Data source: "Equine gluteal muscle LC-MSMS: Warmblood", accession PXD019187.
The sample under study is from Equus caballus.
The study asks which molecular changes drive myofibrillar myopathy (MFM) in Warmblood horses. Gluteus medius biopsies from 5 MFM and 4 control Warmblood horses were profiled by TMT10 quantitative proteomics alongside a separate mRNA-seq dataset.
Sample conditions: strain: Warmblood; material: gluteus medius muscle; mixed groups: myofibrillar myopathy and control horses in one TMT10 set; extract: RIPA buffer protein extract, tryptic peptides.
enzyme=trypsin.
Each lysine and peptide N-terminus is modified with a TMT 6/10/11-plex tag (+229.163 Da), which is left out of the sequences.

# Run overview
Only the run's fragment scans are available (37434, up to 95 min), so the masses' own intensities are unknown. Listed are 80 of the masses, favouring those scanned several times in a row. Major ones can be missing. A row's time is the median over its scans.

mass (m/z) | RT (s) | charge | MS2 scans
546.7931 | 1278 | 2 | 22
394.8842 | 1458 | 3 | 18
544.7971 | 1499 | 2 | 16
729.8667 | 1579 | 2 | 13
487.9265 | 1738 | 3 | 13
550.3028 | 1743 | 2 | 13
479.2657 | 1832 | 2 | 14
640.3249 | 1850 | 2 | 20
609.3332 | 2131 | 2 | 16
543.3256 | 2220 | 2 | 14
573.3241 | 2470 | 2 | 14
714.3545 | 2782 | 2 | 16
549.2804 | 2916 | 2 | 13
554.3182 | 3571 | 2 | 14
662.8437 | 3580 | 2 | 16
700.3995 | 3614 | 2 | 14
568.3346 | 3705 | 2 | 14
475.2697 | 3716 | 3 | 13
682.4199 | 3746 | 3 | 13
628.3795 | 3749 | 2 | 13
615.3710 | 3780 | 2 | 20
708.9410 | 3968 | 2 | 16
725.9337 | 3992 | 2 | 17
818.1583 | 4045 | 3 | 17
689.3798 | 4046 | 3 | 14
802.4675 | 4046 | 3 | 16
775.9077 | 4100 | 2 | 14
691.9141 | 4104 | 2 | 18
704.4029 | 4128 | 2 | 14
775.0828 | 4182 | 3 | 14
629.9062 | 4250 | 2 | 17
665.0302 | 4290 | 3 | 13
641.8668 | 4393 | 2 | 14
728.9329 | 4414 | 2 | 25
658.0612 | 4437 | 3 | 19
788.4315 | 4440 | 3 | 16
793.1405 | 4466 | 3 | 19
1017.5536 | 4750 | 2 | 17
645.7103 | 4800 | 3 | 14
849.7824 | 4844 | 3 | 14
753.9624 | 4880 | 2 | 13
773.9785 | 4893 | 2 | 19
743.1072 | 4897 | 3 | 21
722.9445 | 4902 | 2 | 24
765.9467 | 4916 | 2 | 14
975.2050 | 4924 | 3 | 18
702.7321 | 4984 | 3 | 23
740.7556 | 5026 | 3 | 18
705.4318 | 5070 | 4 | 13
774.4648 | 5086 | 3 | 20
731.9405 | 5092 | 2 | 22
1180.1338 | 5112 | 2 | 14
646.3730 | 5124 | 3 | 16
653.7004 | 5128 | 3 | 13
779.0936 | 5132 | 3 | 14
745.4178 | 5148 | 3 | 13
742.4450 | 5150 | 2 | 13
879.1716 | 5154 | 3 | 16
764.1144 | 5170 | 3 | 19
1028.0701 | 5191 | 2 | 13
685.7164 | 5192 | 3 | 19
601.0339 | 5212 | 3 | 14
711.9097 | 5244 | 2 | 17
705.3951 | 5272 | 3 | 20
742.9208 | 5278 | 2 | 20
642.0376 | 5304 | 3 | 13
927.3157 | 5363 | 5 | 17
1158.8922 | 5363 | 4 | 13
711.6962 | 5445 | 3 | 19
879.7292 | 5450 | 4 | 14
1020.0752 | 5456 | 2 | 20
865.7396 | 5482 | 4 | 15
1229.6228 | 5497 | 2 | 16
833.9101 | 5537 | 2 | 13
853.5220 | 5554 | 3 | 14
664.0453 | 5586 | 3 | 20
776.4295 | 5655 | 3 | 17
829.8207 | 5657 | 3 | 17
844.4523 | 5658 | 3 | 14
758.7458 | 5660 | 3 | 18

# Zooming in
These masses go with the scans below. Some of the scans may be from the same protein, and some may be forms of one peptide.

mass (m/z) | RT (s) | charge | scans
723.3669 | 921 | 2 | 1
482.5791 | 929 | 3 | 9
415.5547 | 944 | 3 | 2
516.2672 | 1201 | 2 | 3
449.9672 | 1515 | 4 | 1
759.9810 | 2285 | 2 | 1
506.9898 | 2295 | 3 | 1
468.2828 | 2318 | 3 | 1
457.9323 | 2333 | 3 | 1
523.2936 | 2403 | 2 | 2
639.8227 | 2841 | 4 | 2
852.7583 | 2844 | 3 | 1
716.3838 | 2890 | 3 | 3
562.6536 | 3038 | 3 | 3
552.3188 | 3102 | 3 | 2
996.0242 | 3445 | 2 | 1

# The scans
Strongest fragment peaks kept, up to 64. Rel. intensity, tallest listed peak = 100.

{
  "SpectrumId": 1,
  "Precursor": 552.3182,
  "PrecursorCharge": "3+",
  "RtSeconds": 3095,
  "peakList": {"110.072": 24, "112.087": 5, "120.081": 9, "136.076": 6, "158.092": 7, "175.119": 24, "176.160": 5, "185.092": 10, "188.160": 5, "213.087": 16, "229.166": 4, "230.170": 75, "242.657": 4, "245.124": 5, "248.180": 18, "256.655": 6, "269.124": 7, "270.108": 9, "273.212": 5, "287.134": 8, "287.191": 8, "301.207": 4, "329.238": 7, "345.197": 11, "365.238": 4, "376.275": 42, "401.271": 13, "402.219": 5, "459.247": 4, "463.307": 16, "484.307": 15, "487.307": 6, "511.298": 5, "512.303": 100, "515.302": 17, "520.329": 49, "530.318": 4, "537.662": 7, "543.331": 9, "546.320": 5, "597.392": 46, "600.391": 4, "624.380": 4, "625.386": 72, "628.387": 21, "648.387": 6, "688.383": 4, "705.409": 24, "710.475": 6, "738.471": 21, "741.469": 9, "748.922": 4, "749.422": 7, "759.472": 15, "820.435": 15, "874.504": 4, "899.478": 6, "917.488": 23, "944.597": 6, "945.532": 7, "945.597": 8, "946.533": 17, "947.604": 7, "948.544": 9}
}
Peptide matches:
- GPQILPDGQGSK, probability 99%
Source protein: Immunoglobulin-like and fibronectin type III domain-containing protein 1 (A0A3Q2HDI2)
Ion assignments: internal PD-CO at 185.092, internal PD at 213.087, intact tag at 230.170, internal PDG at 270.108, b1+ at 287.191, y1+ at 376.275, y7++ at 459.247, y2+ at 463.307, a3+ at 484.307, b3+ at 512.303, y3+ at 520.329, precursor-H2O+++ at 546.320, a4+ at 597.392, b4+ at 625.386, y4+ at 648.387, y5-NH3+ at 688.383, y5+ at 705.409, a5+ at 710.475, b5+ at 738.471, y6+ at 820.435, y7-H2O+ at 899.478, y7+ at 917.488
Probably mixed in: DGLILTSR (2+), giving y1+ at 175.119, b2+ at 402.219, b3+ at 515.302, b4+ at 628.387, b5+ at 741.469, y7+ at 759.472

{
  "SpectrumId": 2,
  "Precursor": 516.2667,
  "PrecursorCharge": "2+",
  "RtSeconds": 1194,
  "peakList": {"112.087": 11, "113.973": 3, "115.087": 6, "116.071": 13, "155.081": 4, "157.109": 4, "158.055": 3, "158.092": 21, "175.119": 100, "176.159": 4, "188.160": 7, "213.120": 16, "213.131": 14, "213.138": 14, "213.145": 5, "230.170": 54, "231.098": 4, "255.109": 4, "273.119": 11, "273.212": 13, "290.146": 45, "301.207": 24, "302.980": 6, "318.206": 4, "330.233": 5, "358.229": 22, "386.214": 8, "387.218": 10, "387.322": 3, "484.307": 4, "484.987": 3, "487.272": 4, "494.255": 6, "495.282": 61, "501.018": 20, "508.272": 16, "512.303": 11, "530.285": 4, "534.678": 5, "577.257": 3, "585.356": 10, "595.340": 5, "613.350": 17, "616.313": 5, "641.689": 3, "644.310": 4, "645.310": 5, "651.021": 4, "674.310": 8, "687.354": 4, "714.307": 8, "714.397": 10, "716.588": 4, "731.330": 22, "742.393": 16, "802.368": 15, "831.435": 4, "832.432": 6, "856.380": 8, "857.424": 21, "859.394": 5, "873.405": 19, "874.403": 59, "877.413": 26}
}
Peptide matches:
- AGPGTEDR, probability 99%
Source protein: Immunoglobulin-like and fibronectin type III domain-containing protein 1 (A0A3Q2HDI2)
Ion assignments: immonium R-NH3 at 112.087, internal GP at 155.081, y1-H2O+ at 157.109, y1-NH3+ at 158.092, y1+ at 175.119, intact tag at 230.170, internal TE at 231.098, y2-NH3+ at 273.119, a1+ at 273.212, y2+ at 290.146, b1+ at 301.207, a2+ at 330.233, b2+ at 358.229, a4+ at 484.307, b4+ at 512.303, y5+ at 577.257, a5+ at 585.356, b5-H2O+ at 595.340, b5+ at 613.350, y6+ at 674.310, y7-NH3+ at 714.307, a6+ at 714.397, y7+ at 731.330, b6+ at 742.393, b7+ at 857.424

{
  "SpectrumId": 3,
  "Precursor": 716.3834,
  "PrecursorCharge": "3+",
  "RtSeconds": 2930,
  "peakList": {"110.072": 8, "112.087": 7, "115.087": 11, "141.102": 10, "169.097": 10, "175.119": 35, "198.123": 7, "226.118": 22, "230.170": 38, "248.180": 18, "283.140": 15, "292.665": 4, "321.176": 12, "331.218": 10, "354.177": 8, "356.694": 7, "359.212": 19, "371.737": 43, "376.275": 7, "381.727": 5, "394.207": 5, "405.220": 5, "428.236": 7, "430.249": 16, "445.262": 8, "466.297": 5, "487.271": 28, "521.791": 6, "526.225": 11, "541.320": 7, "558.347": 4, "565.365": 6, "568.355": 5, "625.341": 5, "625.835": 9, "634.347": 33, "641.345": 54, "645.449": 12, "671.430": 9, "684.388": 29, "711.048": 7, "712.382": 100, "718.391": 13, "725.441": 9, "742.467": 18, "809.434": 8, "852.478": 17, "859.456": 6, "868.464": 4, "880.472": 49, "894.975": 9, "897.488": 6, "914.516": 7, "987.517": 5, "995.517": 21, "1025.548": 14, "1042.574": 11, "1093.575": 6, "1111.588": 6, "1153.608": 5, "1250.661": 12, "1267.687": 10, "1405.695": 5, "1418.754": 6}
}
Peptide matches:
- EAGPGAPAPQGAGDALLGGRR, probability 99%
Source protein: Immunoglobulin-like and fibronectin type III domain-containing protein 1 (A0A3Q2HDI2)
Ion assignments: immonium R-NH3 at 112.087, internal AP-CO at 141.102, internal AP at 169.097, y1+ at 175.119, internal PQ-CO at 198.123, internal PQ at 226.118, intact tag at 230.170, internal PQG at 283.140, y2+ at 331.218, internal APQG at 354.177, b1+ at 359.212, y7++ at 371.737, internal PAPQ at 394.207, y4-NH3+ at 428.236, b2+ at 430.249, y4+ at 445.262, b3+ at 487.271, y11++ at 521.791, internal PQGAGD at 526.225, y5-NH3+ at 541.320, y5+ at 558.347, y13-H2O++ at 625.341, y13-NH3++ at 625.835, y13++ at 634.347, b5+ at 641.345, y6+ at 671.430, a6+ at 684.388, b6+ at 712.382, y15++ at 718.391, y7-NH3+ at 725.441, y7+ at 742.467, b7+ at 809.434, a8+ at 852.478, y19++ at 859.456, b8+ at 880.472, y20++ at 894.975, y9-NH3+ at 897.488, y9+ at 914.516, y11-NH3+ at 1025.548, y11+ at 1042.574, y12-NH3+ at 1153.608, y13-NH3+ at 1250.661, y13+ at 1267.687, b14+ at 1405.695, y15-NH3+ at 1418.754

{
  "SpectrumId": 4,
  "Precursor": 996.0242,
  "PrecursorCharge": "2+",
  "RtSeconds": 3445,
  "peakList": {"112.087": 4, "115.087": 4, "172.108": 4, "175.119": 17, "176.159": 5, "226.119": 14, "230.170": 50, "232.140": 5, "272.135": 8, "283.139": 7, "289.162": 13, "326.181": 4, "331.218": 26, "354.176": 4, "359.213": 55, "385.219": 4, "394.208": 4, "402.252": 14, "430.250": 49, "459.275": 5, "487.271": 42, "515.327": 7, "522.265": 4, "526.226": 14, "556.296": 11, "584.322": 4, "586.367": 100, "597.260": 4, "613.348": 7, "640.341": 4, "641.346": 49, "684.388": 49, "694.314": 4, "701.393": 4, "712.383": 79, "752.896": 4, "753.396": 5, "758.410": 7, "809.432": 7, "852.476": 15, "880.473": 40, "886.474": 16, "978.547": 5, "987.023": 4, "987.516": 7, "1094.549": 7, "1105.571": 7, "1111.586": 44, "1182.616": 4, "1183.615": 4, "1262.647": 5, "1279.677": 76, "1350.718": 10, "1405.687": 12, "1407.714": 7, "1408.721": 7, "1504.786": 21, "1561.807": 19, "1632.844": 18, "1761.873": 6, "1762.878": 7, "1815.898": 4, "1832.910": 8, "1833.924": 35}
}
Relative to scan 3, the neutral mass is about 156.09 Da lighter. The peaks in common include scan 3's b2+, b3+, b5+, b6+, b7+, b8+, b14+ and y1+. Shifted by that mass: scan 3's y4+ to 289.162 (y3+ here), y6+ to 515.327 (y5+ here), y7+ to 586.367 (y6+ here), y9+ to 758.410 (y8+ here), y11+ to 886.474 (y10+ here).
Peptide matches:
- EAGPGAPAPQGAGDALLGGR, probability 99%
Source protein: Immunoglobulin-like and fibronectin type III domain-containing protein 1 (A0A3Q2HDI2)
Ion assignments: immonium R-NH3 at 112.087, y1+ at 175.119, internal PQ at 226.119, intact tag at 230.170, y2+ at 232.140, y3-NH3+ at 272.135, internal PQG at 283.139, y3+ at 289.162, a1+ at 331.218, internal APQG at 354.176, b1+ at 359.213, y4-NH3+ at 385.219, internal PAPQ at 394.208, b2+ at 430.250, a3+ at 459.275, b3+ at 487.271, y5+ at 515.327, internal PAPQGA at 522.265, internal PQGAGD at 526.226, y12++ at 556.296, b4+ at 584.322, y6+ at 586.367, a5+ at 613.348, y14++ at 640.341, b5+ at 641.346, a6+ at 684.388, y7+ at 701.393, b6+ at 712.383, y17++ at 752.896, y17++ M+1 at 753.396, y8+ at 758.410, b7+ at 809.432, a8+ at 852.476, b8+ at 880.473, y10+ at 886.474, precursor-H2O++ at 987.023, precursor-NH3++ at 987.516, y12-NH3+ at 1094.549, y12+ at 1111.586, y13+ at 1182.616, y13+ M+1 at 1183.615, y14-NH3+ at 1262.647, y14+ at 1279.677, y15+ at 1350.718, b14+ at 1405.687, y17+ at 1504.786, y18+ at 1561.807, y19+ at 1632.844

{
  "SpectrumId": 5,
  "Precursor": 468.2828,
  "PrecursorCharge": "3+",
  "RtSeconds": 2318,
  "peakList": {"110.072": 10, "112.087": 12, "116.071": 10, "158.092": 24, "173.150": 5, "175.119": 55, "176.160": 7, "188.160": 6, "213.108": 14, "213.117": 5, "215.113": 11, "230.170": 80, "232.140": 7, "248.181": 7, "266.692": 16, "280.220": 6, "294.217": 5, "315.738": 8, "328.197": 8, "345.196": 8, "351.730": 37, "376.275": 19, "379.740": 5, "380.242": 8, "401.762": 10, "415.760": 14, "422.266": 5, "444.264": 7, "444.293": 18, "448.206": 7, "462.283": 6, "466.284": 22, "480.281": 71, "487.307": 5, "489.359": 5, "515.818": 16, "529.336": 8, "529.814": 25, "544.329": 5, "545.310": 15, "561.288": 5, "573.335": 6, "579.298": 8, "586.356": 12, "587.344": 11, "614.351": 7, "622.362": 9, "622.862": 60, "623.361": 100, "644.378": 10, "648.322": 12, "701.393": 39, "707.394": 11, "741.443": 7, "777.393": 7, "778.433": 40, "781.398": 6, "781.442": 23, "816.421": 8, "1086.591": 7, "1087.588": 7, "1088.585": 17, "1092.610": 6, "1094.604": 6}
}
Peptide matches:
- KDGAEVLGR, probability 99%
Source protein: Immunoglobulin-like and fibronectin type III domain-containing protein 1 (A0A3Q2HDI2)
Ion assignments: immonium R-NH3 at 112.087, y1-NH3+ at 158.092, y1+ at 175.119, y2-NH3+ at 215.113, intact tag at 230.170, y2+ at 232.140, b1++ at 294.217, y3-NH3+ at 328.197, b2++ at 351.730, b3++ at 380.242, b4++ at 415.760, y4+ at 444.293, precursor-H2O+++ at 462.283, b5++ at 480.281, b6++ at 529.814, y5+ at 573.335, b7++ at 586.356, y6+ at 644.378, y7+ at 701.393, y8+ at 816.421

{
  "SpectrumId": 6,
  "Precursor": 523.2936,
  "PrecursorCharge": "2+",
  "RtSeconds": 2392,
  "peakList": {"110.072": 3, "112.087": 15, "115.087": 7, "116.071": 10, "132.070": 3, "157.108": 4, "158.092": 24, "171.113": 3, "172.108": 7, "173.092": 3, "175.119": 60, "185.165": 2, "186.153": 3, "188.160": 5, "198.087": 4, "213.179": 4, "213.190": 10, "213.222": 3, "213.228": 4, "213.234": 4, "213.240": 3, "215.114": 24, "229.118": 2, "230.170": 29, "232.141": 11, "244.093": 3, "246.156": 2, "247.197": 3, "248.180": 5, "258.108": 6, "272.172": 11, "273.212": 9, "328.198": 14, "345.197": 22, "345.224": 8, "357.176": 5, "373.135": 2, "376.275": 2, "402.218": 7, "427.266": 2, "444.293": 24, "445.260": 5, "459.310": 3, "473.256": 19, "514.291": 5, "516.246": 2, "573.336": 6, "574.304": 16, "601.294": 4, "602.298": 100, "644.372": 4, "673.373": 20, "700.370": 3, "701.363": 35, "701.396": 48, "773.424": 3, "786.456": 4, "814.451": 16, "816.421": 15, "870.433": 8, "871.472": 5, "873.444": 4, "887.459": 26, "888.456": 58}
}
Compared with scan 5, the neutral mass is about 357.25 Da lighter. Recurring here: scan 5's y1+, y2+, y4+, y5+, y6+ and y7+.
Peptide matches:
- DGAEVLGR, probability 99%
Source protein: Immunoglobulin-like and fibronectin type III domain-containing protein 1 (A0A3Q2HDI2)
Ion assignments: immonium R-NH3 at 112.087, y1-H2O+ at 157.108, y1-NH3+ at 158.092, internal LG at 171.113, y1+ at 175.119, y2-NH3+ at 215.114, internal EV at 229.118, intact tag at 230.170, y2+ at 232.141, internal GAE at 258.108, y3-NH3+ at 328.198, b1+ at 345.197, y3+ at 345.224, internal GAEV at 357.176, b2+ at 402.218, y4-NH3+ at 427.266, y4+ at 444.293, a3+ at 445.260, b3+ at 473.256, precursor-H2O++ at 514.291, y5+ at 573.336, a4+ at 574.304, b4+ at 602.298, y6+ at 644.372, a5+ at 673.373, b5+ at 701.363, y7+ at 701.396, a6+ at 786.456, b6+ at 814.451, b7+ at 871.472

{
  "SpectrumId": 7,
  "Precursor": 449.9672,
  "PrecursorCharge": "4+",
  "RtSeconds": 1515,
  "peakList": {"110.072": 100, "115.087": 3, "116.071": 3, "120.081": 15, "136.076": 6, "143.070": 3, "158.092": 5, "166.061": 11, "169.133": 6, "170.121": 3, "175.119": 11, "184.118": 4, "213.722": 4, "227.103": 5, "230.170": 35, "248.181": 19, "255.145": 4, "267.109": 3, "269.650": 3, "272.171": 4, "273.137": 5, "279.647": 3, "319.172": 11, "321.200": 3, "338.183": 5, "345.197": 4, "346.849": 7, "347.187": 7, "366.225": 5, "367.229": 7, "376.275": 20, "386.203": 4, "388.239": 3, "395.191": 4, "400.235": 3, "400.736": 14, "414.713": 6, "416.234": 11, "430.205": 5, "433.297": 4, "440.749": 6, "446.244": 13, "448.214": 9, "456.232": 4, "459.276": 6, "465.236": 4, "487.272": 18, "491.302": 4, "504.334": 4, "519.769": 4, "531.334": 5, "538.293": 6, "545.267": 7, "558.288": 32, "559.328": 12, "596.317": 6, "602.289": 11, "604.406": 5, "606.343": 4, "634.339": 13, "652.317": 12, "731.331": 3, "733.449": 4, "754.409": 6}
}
Peptide matches:
- DAAFHGTHEGPEGSR, probability 99%
Source protein: Immunoglobulin-like and fibronectin type III domain-containing protein 1 (A0A3Q2HDI2)
Ion assignments: immonium H at 110.072, immonium F at 120.081, y1-NH3+ at 158.092, y1+ at 175.119, internal PE at 227.103, intact tag at 230.170, internal HE at 267.109, y5++ at 273.137, y3+ at 319.172, b1+ at 345.197, b5++ at 386.203, a2+ at 388.239, b6++ at 414.713, b2+ at 416.234, y4-H2O+ at 430.205, y4+ at 448.214, b7-H2O++ at 456.232, a3+ at 459.276, b7++ at 465.236, b3+ at 487.272, y5+ at 545.267, y6+ at 602.289, a4+ at 606.343, b4+ at 634.339, y7+ at 731.331

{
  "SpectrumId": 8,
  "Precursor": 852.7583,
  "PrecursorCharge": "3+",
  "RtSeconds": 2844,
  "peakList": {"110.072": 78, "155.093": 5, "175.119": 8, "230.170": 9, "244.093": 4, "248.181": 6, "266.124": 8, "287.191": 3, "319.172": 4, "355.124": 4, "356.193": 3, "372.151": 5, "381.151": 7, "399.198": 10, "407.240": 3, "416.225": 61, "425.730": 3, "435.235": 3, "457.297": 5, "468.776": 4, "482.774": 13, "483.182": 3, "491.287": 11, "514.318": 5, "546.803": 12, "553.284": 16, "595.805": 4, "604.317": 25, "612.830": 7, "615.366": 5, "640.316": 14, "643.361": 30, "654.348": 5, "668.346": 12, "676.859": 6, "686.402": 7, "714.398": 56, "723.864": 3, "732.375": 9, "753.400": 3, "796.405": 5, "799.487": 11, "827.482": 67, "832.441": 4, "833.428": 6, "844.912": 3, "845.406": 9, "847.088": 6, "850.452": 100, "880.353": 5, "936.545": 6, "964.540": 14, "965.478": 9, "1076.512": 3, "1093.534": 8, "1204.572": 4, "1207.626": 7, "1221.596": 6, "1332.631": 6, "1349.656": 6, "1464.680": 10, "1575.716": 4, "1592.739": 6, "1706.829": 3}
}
Peptide matches:
- GGLGEALHQDQQQDPLSHPGSR, probability 99%
Source protein: Immunoglobulin-like and fibronectin type III domain-containing protein 1 (A0A3Q2HDI2)
Ion assignments: immonium H at 110.072, y1+ at 175.119, intact tag at 230.170, internal QD at 244.093, internal HQ at 266.124, b1+ at 287.191, y3+ at 319.172, internal QDQ at 372.151, internal HQD at 381.151, y4-NH3+ at 399.198, y4+ at 416.225, y8++ at 425.730, internal PLSH at 435.235, b3+ at 457.297, b8++ at 482.774, b4+ at 514.318, b9++ at 546.803, y5+ at 553.284, b10-NH3++ at 595.805, b10++ at 604.317, a5+ at 615.366, y6+ at 640.316, b5+ at 643.361, b11++ at 668.346, a6+ at 686.402, b6+ at 714.398, b12-NH3++ at 723.864, b12++ at 732.375, y7+ at 753.400, b13++ at 796.405, a7+ at 799.487, b7+ at 827.482, y8-H2O+ at 832.441, y8-NH3+ at 833.428, b14-H2O++ at 844.912, b14-NH3++ at 845.406, precursor-NH3+++ at 847.088, y8+ at 850.452, a8+ at 936.545, b8+ at 964.540, y9+ at 965.478, y10-NH3+ at 1076.512, y10+ at 1093.534, y11-NH3+ at 1204.572, b10+ at 1207.626, y11+ at 1221.596, y12-NH3+ at 1332.631, y12+ at 1349.656, y13+ at 1464.680, y14-NH3+ at 1575.716, y14+ at 1592.739, b14+ at 1706.829

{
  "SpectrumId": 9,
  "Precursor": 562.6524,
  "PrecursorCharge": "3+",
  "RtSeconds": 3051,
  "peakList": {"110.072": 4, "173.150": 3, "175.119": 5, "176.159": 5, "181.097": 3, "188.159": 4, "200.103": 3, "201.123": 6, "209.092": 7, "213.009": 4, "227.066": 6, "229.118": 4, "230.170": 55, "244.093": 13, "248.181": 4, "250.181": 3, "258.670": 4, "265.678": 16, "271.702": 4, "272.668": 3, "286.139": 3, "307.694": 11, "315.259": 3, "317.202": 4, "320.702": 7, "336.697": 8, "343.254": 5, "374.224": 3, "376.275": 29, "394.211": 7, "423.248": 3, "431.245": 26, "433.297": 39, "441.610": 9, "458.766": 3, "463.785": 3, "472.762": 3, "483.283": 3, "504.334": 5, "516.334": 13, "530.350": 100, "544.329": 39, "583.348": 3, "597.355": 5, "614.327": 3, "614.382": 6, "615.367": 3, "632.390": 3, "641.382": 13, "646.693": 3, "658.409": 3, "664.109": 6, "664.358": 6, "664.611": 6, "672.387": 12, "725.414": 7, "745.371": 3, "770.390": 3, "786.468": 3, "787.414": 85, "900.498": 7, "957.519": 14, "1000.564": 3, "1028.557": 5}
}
Peptide matches:
- SGGIQDLGAQPGK, probability 99%
Source protein: Immunoglobulin-like and fibronectin type III domain-containing protein 1 (A0A3Q2HDI2)
Ion assignments: internal AQ at 200.103, internal DL-CO at 201.123, internal DL at 229.118, intact tag at 230.170, internal QD at 244.093, y3++ at 265.678, internal DLG at 286.139, b1+ at 317.202, b2+ at 374.224, y1+ at 376.275, b3+ at 431.245, y2+ at 433.297, a4+ at 516.334, y3+ at 530.350, b4+ at 544.329, y4-NH3+ at 641.382, y4+ at 658.409, b5+ at 672.387, b6-NH3+ at 770.390, y6+ at 786.468, b6+ at 787.414, b7+ at 900.498, b8+ at 957.519, a9+ at 1000.564, b9+ at 1028.557

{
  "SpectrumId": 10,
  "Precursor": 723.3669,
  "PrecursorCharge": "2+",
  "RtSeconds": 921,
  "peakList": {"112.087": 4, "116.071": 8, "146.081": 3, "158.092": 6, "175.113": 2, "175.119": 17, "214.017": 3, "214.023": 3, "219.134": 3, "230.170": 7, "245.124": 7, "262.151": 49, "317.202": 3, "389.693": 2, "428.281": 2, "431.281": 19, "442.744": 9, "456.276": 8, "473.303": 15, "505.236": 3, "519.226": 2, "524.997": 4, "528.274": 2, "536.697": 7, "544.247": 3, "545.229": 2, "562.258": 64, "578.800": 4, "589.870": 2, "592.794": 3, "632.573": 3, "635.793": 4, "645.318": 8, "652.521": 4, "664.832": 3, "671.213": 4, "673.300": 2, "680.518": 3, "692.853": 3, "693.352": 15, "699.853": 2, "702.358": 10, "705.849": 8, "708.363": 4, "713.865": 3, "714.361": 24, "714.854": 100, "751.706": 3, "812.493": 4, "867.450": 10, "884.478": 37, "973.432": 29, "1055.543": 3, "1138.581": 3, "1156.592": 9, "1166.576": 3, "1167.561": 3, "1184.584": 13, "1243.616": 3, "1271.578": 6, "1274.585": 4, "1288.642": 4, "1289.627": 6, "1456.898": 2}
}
Peptide matches:
- SRPGAADGGGESR, probability 99%
Source protein: Immunoglobulin-like and fibronectin type III domain-containing protein 1 (A0A3Q2HDI2)
Ion assignments: immonium R-NH3 at 112.087, y1-NH3+ at 158.092, y1+ at 175.119, intact tag at 230.170, y2-NH3+ at 245.124, y2+ at 262.151, b1+ at 317.202, b7++ at 442.744, b2-NH3+ at 456.276, b2+ at 473.303, y5+ at 505.236, b10++ at 528.274, y6-H2O+ at 544.247, y6-NH3+ at 545.229, y6+ at 562.258, b11++ at 592.794, precursor-H2O++ at 714.361, precursor-NH3++ at 714.854, b7-NH3+ at 867.450, b7+ at 884.478, y11+ at 973.432, b10+ at 1055.543, a11+ at 1156.592, b11-H2O+ at 1166.576, b11-NH3+ at 1167.561, b11+ at 1184.584

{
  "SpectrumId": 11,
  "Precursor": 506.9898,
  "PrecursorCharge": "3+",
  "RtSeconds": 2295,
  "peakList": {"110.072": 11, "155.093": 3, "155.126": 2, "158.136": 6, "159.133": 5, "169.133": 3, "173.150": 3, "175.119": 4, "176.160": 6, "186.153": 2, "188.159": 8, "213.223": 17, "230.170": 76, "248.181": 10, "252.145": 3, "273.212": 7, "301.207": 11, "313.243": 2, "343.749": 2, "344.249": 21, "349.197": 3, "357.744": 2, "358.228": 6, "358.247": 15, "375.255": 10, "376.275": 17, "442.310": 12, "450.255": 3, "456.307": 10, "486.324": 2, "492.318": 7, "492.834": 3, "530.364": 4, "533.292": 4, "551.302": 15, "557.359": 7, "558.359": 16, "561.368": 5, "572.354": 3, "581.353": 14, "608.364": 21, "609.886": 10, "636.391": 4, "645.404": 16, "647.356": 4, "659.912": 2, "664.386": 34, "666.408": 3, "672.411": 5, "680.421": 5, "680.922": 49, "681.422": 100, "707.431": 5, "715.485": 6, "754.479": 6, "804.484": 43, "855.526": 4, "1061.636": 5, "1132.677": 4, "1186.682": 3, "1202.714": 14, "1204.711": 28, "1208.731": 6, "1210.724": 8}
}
Peptide matches:
- AGKPVTMK, probability 99%
Source protein: Immunoglobulin-like and fibronectin type III domain-containing protein 1 (A0A3Q2HDI2)
Ion assignments: intact tag at 230.170, a1+ at 273.212, b1+ at 301.207, b2+ at 358.228, b3++ at 358.247, y1+ at 376.275, b5++ at 456.307, b7++ at 572.354, y3+ at 608.364, y7++ at 609.886, y4+ at 707.431, b3+ at 715.485, y5+ at 804.484

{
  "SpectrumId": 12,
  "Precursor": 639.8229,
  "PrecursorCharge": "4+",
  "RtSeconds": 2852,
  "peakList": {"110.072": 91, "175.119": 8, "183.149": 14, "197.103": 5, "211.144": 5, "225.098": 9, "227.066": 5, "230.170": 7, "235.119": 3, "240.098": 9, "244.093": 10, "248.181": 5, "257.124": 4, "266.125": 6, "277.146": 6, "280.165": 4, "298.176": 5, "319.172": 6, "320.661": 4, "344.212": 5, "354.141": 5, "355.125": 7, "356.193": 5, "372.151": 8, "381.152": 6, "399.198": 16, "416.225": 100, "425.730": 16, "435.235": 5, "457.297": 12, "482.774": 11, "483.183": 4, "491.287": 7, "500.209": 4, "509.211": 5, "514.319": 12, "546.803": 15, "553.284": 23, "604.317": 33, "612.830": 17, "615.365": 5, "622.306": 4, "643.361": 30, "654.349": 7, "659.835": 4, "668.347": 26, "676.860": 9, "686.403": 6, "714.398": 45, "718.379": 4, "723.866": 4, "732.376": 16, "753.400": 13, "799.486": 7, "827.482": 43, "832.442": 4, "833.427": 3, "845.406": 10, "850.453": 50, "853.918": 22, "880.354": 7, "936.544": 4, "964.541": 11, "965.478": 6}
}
The same neutral mass as scan 8, at another charge and at about the same time. Shared peaks include that scan's y1+, y3+, y4+, y5+, y7+, y8+, y8++ and y9+.
Peptide matches:
- GGLGEALHQDQQQDPLSHPGSR, probability 99%
Source protein: Immunoglobulin-like and fibronectin type III domain-containing protein 1 (A0A3Q2HDI2)
Ion assignments: immonium H at 110.072, y1+ at 175.119, internal PL-CO at 183.149, internal SH-CO at 197.103, internal PL at 211.144, internal SH at 225.098, intact tag at 230.170, internal HP at 235.119, internal QD at 244.093, internal QQ at 257.124, internal HQ at 266.125, y5++ at 277.146, internal PLS-H2O at 280.165, internal PLS at 298.176, y3+ at 319.172, y6++ at 320.661, b2+ at 344.212, internal QDQ at 372.151, internal HQD at 381.152, y4-NH3+ at 399.198, y4+ at 416.225, y8++ at 425.730, internal PLSH at 435.235, b3+ at 457.297, b8++ at 482.774, internal QDQQ at 500.209, internal HQDQ at 509.211, b4+ at 514.319, b9++ at 546.803, y5+ at 553.284, b10++ at 604.317, a5+ at 615.365, y6-H2O+ at 622.306, b5+ at 643.361, b11-NH3++ at 659.835, b11++ at 668.347, a6+ at 686.403, b6+ at 714.398, b12-NH3++ at 723.866, b12++ at 732.376, y7+ at 753.400, a7+ at 799.486, b7+ at 827.482, y8-H2O+ at 832.442, y8-NH3+ at 833.427, b14-NH3++ at 845.406, y8+ at 850.453, b14++ at 853.918, a8+ at 936.544, b8+ at 964.541, y9+ at 965.478

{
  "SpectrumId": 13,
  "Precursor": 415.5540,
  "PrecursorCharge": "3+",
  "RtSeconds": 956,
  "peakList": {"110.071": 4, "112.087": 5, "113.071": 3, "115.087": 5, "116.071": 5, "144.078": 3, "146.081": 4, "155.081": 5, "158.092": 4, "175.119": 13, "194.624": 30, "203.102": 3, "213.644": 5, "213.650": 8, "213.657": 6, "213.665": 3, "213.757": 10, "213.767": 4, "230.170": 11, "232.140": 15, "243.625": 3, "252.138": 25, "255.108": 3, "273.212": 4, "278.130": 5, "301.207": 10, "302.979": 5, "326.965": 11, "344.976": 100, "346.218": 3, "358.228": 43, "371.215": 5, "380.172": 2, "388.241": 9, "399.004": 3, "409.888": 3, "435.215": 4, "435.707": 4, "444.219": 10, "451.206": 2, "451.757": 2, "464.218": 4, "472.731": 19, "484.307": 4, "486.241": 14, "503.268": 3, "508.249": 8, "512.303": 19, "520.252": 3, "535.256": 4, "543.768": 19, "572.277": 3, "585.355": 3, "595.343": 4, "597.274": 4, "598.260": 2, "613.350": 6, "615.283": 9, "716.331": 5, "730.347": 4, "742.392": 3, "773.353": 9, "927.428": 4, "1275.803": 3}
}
Compared with scan 2, this peptide measures about 213.12 Da heavier. The peaks in common include that scan's b1+, b2+, b4+, b5+, b6+ and y1+. Shifted by that mass: scan 2's y2+ to 503.268 (y4+ here).
Peptide matches:
- AGPGTEDRGR, probability 99%
Source protein: Immunoglobulin-like and fibronectin type III domain-containing protein 1 (A0A3Q2HDI2)
Ion assignments: immonium R-NH3 at 112.087, internal GP at 155.081, y1-NH3+ at 158.092, y1+ at 175.119, y3++ at 194.624, intact tag at 230.170, y2+ at 232.140, y4-NH3++ at 243.625, y4++ at 252.138, a1+ at 273.212, b1+ at 301.207, b2+ at 358.228, y3-NH3+ at 371.215, y3+ at 388.241, y8-H2O++ at 435.215, y8-NH3++ at 435.707, y8++ at 444.219, y9-NH3++ at 464.218, y9++ at 472.731, a4+ at 484.307, y4-NH3+ at 486.241, y4+ at 503.268, b4+ at 512.303, a5+ at 585.355, b5-H2O+ at 595.343, b5+ at 613.350, y5-NH3+ at 615.283, y6-NH3+ at 716.331, b6+ at 742.392, y7-NH3+ at 773.353, y9-NH3+ at 927.428

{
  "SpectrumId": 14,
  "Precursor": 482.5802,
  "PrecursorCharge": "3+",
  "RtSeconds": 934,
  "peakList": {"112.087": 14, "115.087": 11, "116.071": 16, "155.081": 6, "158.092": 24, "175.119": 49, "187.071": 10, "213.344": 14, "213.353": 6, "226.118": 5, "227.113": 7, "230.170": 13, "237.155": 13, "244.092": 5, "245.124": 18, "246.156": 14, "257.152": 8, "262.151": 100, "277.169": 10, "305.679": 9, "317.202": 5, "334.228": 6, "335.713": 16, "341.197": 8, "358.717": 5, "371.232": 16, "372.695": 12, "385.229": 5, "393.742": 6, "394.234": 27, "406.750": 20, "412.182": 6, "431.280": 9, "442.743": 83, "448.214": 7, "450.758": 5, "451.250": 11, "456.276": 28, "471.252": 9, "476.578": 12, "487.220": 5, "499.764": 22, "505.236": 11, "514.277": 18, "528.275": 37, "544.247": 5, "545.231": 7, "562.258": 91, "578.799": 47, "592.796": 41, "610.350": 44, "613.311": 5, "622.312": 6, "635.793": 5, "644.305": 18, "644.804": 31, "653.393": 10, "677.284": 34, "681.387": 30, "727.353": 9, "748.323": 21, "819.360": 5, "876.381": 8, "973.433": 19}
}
The same neutral mass as scan 10, in a different charge state and at about the same time. Recurring here: scan 10's b7++, b10++, b11++, y1+, y2+, y5+, y6+ and y11+.
Peptide matches:
- SRPGAADGGGESR, probability 99%
Source protein: Immunoglobulin-like and fibronectin type III domain-containing protein 1 (A0A3Q2HDI2)
Ion assignments: immonium R-NH3 at 112.087, internal PG at 155.081, y1-NH3+ at 158.092, y1+ at 175.119, internal AD at 187.071, internal PGA at 226.118, intact tag at 230.170, b2++ at 237.155, internal ADG at 244.092, y2-NH3+ at 245.124, y2+ at 262.151, b3-NH3++ at 277.169, b4-NH3++ at 305.679, b1+ at 317.202, b5-NH3++ at 341.197, b6++ at 385.229, internal PGAAD at 412.182, b7++ at 442.743, y4+ at 448.214, b2-NH3+ at 456.276, b8++ at 471.252, precursor-H2O+++ at 476.578, y11++ at 487.220, b9++ at 499.764, y5+ at 505.236, b10++ at 528.275, y6-H2O+ at 544.247, y6-NH3+ at 545.231, y6+ at 562.258, b11++ at 592.796, b4-NH3+ at 610.350, y7+ at 677.284, b5-NH3+ at 681.387, y8+ at 748.323, y9+ at 819.360, y10+ at 876.381, y11+ at 973.433

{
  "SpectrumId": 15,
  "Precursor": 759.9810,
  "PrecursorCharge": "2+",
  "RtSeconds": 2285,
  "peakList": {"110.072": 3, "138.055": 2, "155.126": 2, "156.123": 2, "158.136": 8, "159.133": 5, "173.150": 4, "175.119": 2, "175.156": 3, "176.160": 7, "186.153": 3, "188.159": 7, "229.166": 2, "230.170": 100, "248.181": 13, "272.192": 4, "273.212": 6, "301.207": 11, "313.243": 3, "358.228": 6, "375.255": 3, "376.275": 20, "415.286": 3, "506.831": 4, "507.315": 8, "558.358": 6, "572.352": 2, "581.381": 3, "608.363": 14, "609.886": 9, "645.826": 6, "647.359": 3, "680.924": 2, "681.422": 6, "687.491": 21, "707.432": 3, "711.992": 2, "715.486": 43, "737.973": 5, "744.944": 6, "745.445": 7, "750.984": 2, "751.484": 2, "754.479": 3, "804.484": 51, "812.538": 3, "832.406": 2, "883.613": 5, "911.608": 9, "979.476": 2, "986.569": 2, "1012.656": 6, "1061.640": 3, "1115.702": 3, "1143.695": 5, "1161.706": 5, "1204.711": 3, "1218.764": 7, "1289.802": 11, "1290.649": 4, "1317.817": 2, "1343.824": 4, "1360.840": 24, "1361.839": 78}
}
The same neutral mass as scan 11, at another charge and at about the same time. The peaks in common include scan 11's b2+, b3+, b7++, y1+, y3+, y4+, y5+ and y7++.
Peptide matches:
- AGKPVTMK, probability 99%
Source protein: Immunoglobulin-like and fibronectin type III domain-containing protein 1 (A0A3Q2HDI2)
Ion assignments: intact tag at 230.170, a1+ at 273.212, b1+ at 301.207, b2+ at 358.228, y1+ at 376.275, b6++ at 506.831, y2+ at 507.315, b7++ at 572.352, y3+ at 608.363, y7++ at 609.886, a3+ at 687.491, y4+ at 707.432, b3+ at 715.486, precursor-H2O++ at 750.984, precursor-H2O++ M+1 at 751.484, y5+ at 804.484, b4+ at 812.538, a5+ at 883.613, b5+ at 911.608, b6+ at 1012.656, a7+ at 1115.702, b7+ at 1143.695, y7+ at 1218.764

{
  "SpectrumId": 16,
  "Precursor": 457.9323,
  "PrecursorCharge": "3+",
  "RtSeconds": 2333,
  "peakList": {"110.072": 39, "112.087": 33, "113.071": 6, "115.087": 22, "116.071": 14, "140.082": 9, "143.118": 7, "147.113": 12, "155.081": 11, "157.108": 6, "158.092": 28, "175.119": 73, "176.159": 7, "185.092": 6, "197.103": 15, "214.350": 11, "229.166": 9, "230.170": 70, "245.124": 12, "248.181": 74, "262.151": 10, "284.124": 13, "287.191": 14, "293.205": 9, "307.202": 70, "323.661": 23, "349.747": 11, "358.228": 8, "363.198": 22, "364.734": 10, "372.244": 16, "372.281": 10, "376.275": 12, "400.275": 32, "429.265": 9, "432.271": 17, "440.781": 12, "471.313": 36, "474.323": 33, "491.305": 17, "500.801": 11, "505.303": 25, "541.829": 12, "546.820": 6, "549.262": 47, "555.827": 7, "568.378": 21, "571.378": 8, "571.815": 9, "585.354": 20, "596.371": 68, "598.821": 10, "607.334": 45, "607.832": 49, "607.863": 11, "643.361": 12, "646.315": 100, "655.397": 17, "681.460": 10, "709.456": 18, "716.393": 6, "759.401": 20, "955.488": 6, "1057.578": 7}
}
Peptide matches:
- GLGRLPGETSR, probability 99%
Source protein: Immunoglobulin-like and fibronectin type III domain-containing protein 1 (A0A3Q2HDI2)
Ion assignments: immonium R-NH3 at 112.087, internal PG at 155.081, y1-H2O+ at 157.108, y1-NH3+ at 158.092, y1+ at 175.119, intact tag at 230.170, y2-NH3+ at 245.124, y2+ at 262.151, internal PGE at 284.124, b1+ at 287.191, b4++ at 307.202, y6++ at 323.661, y3+ at 363.198, a2+ at 372.281, b2+ at 400.275, b7-NH3++ at 432.271, b7++ at 440.781, b8++ at 505.303, b9-H2O++ at 546.820, y5+ at 549.262, b9++ at 555.827, b4-NH3+ at 596.371, y6+ at 646.315, b5-NH3+ at 709.456, y7+ at 759.401, y9-NH3+ at 955.488

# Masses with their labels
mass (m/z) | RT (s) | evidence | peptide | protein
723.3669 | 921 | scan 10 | SRPGAADGGGESR | Immunoglobulin-like and fibronectin type III domain-containing protein 1 (A0A3Q2HDI2)
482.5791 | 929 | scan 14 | SRPGAADGGGESR | Immunoglobulin-like and fibronectin type III domain-containing protein 1 (A0A3Q2HDI2)
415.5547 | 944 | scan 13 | AGPGTEDRGR | Immunoglobulin-like and fibronectin type III domain-containing protein 1 (A0A3Q2HDI2)
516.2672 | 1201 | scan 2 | AGPGTEDR | Immunoglobulin-like and fibronectin type III domain-containing protein 1 (A0A3Q2HDI2)
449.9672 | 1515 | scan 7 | DAAFHGTHEGPEGSR | Immunoglobulin-like and fibronectin type III domain-containing protein 1 (A0A3Q2HDI2)
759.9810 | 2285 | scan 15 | AGKPVTMK | Immunoglobulin-like and fibronectin type III domain-containing protein 1 (A0A3Q2HDI2)
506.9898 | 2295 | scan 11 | AGKPVTMK | Immunoglobulin-like and fibronectin type III domain-containing protein 1 (A0A3Q2HDI2)
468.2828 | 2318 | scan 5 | KDGAEVLGR | Immunoglobulin-like and fibronectin type III domain-containing protein 1 (A0A3Q2HDI2)
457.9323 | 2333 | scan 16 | GLGRLPGETSR | Immunoglobulin-like and fibronectin type III domain-containing protein 1 (A0A3Q2HDI2)
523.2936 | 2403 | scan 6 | DGAEVLGR | Immunoglobulin-like and fibronectin type III domain-containing protein 1 (A0A3Q2HDI2)
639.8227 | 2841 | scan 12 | GGLGEALHQDQQQDPLSHPGSR | Immunoglobulin-like and fibronectin type III domain-containing protein 1 (A0A3Q2HDI2)
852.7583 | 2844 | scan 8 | GGLGEALHQDQQQDPLSHPGSR | Immunoglobulin-like and fibronectin type III domain-containing protein 1 (A0A3Q2HDI2)
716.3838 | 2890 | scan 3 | EAGPGAPAPQGAGDALLGGRR | Immunoglobulin-like and fibronectin type III domain-containing protein 1 (A0A3Q2HDI2)
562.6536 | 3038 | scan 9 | SGGIQDLGAQPGK | Immunoglobulin-like and fibronectin type III domain-containing protein 1 (A0A3Q2HDI2)
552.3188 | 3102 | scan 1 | GPQILPDGQGSK | Immunoglobulin-like and fibronectin type III domain-containing protein 1 (A0A3Q2HDI2)
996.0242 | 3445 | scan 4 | EAGPGAPAPQGAGDALLGGR | Immunoglobulin-like and fibronectin type III domain-containing protein 1 (A0A3Q2HDI2)

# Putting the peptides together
- Scans 1, 2, 3, 4, 5, 6, 7, 8, 9, 10, 11, 12, 13, 14, 15 and 16: 13 peptides of Immunoglobulin-like and fibronectin type III domain-containing protein 1 (A0A3Q2HDI2). These scans cover residues 1412-1423, 1488-1518, 1545-1557, 1592-1606, 1688-1700, 1774-1806, 1956-1963 and 1978-1986 of its 2645 residues.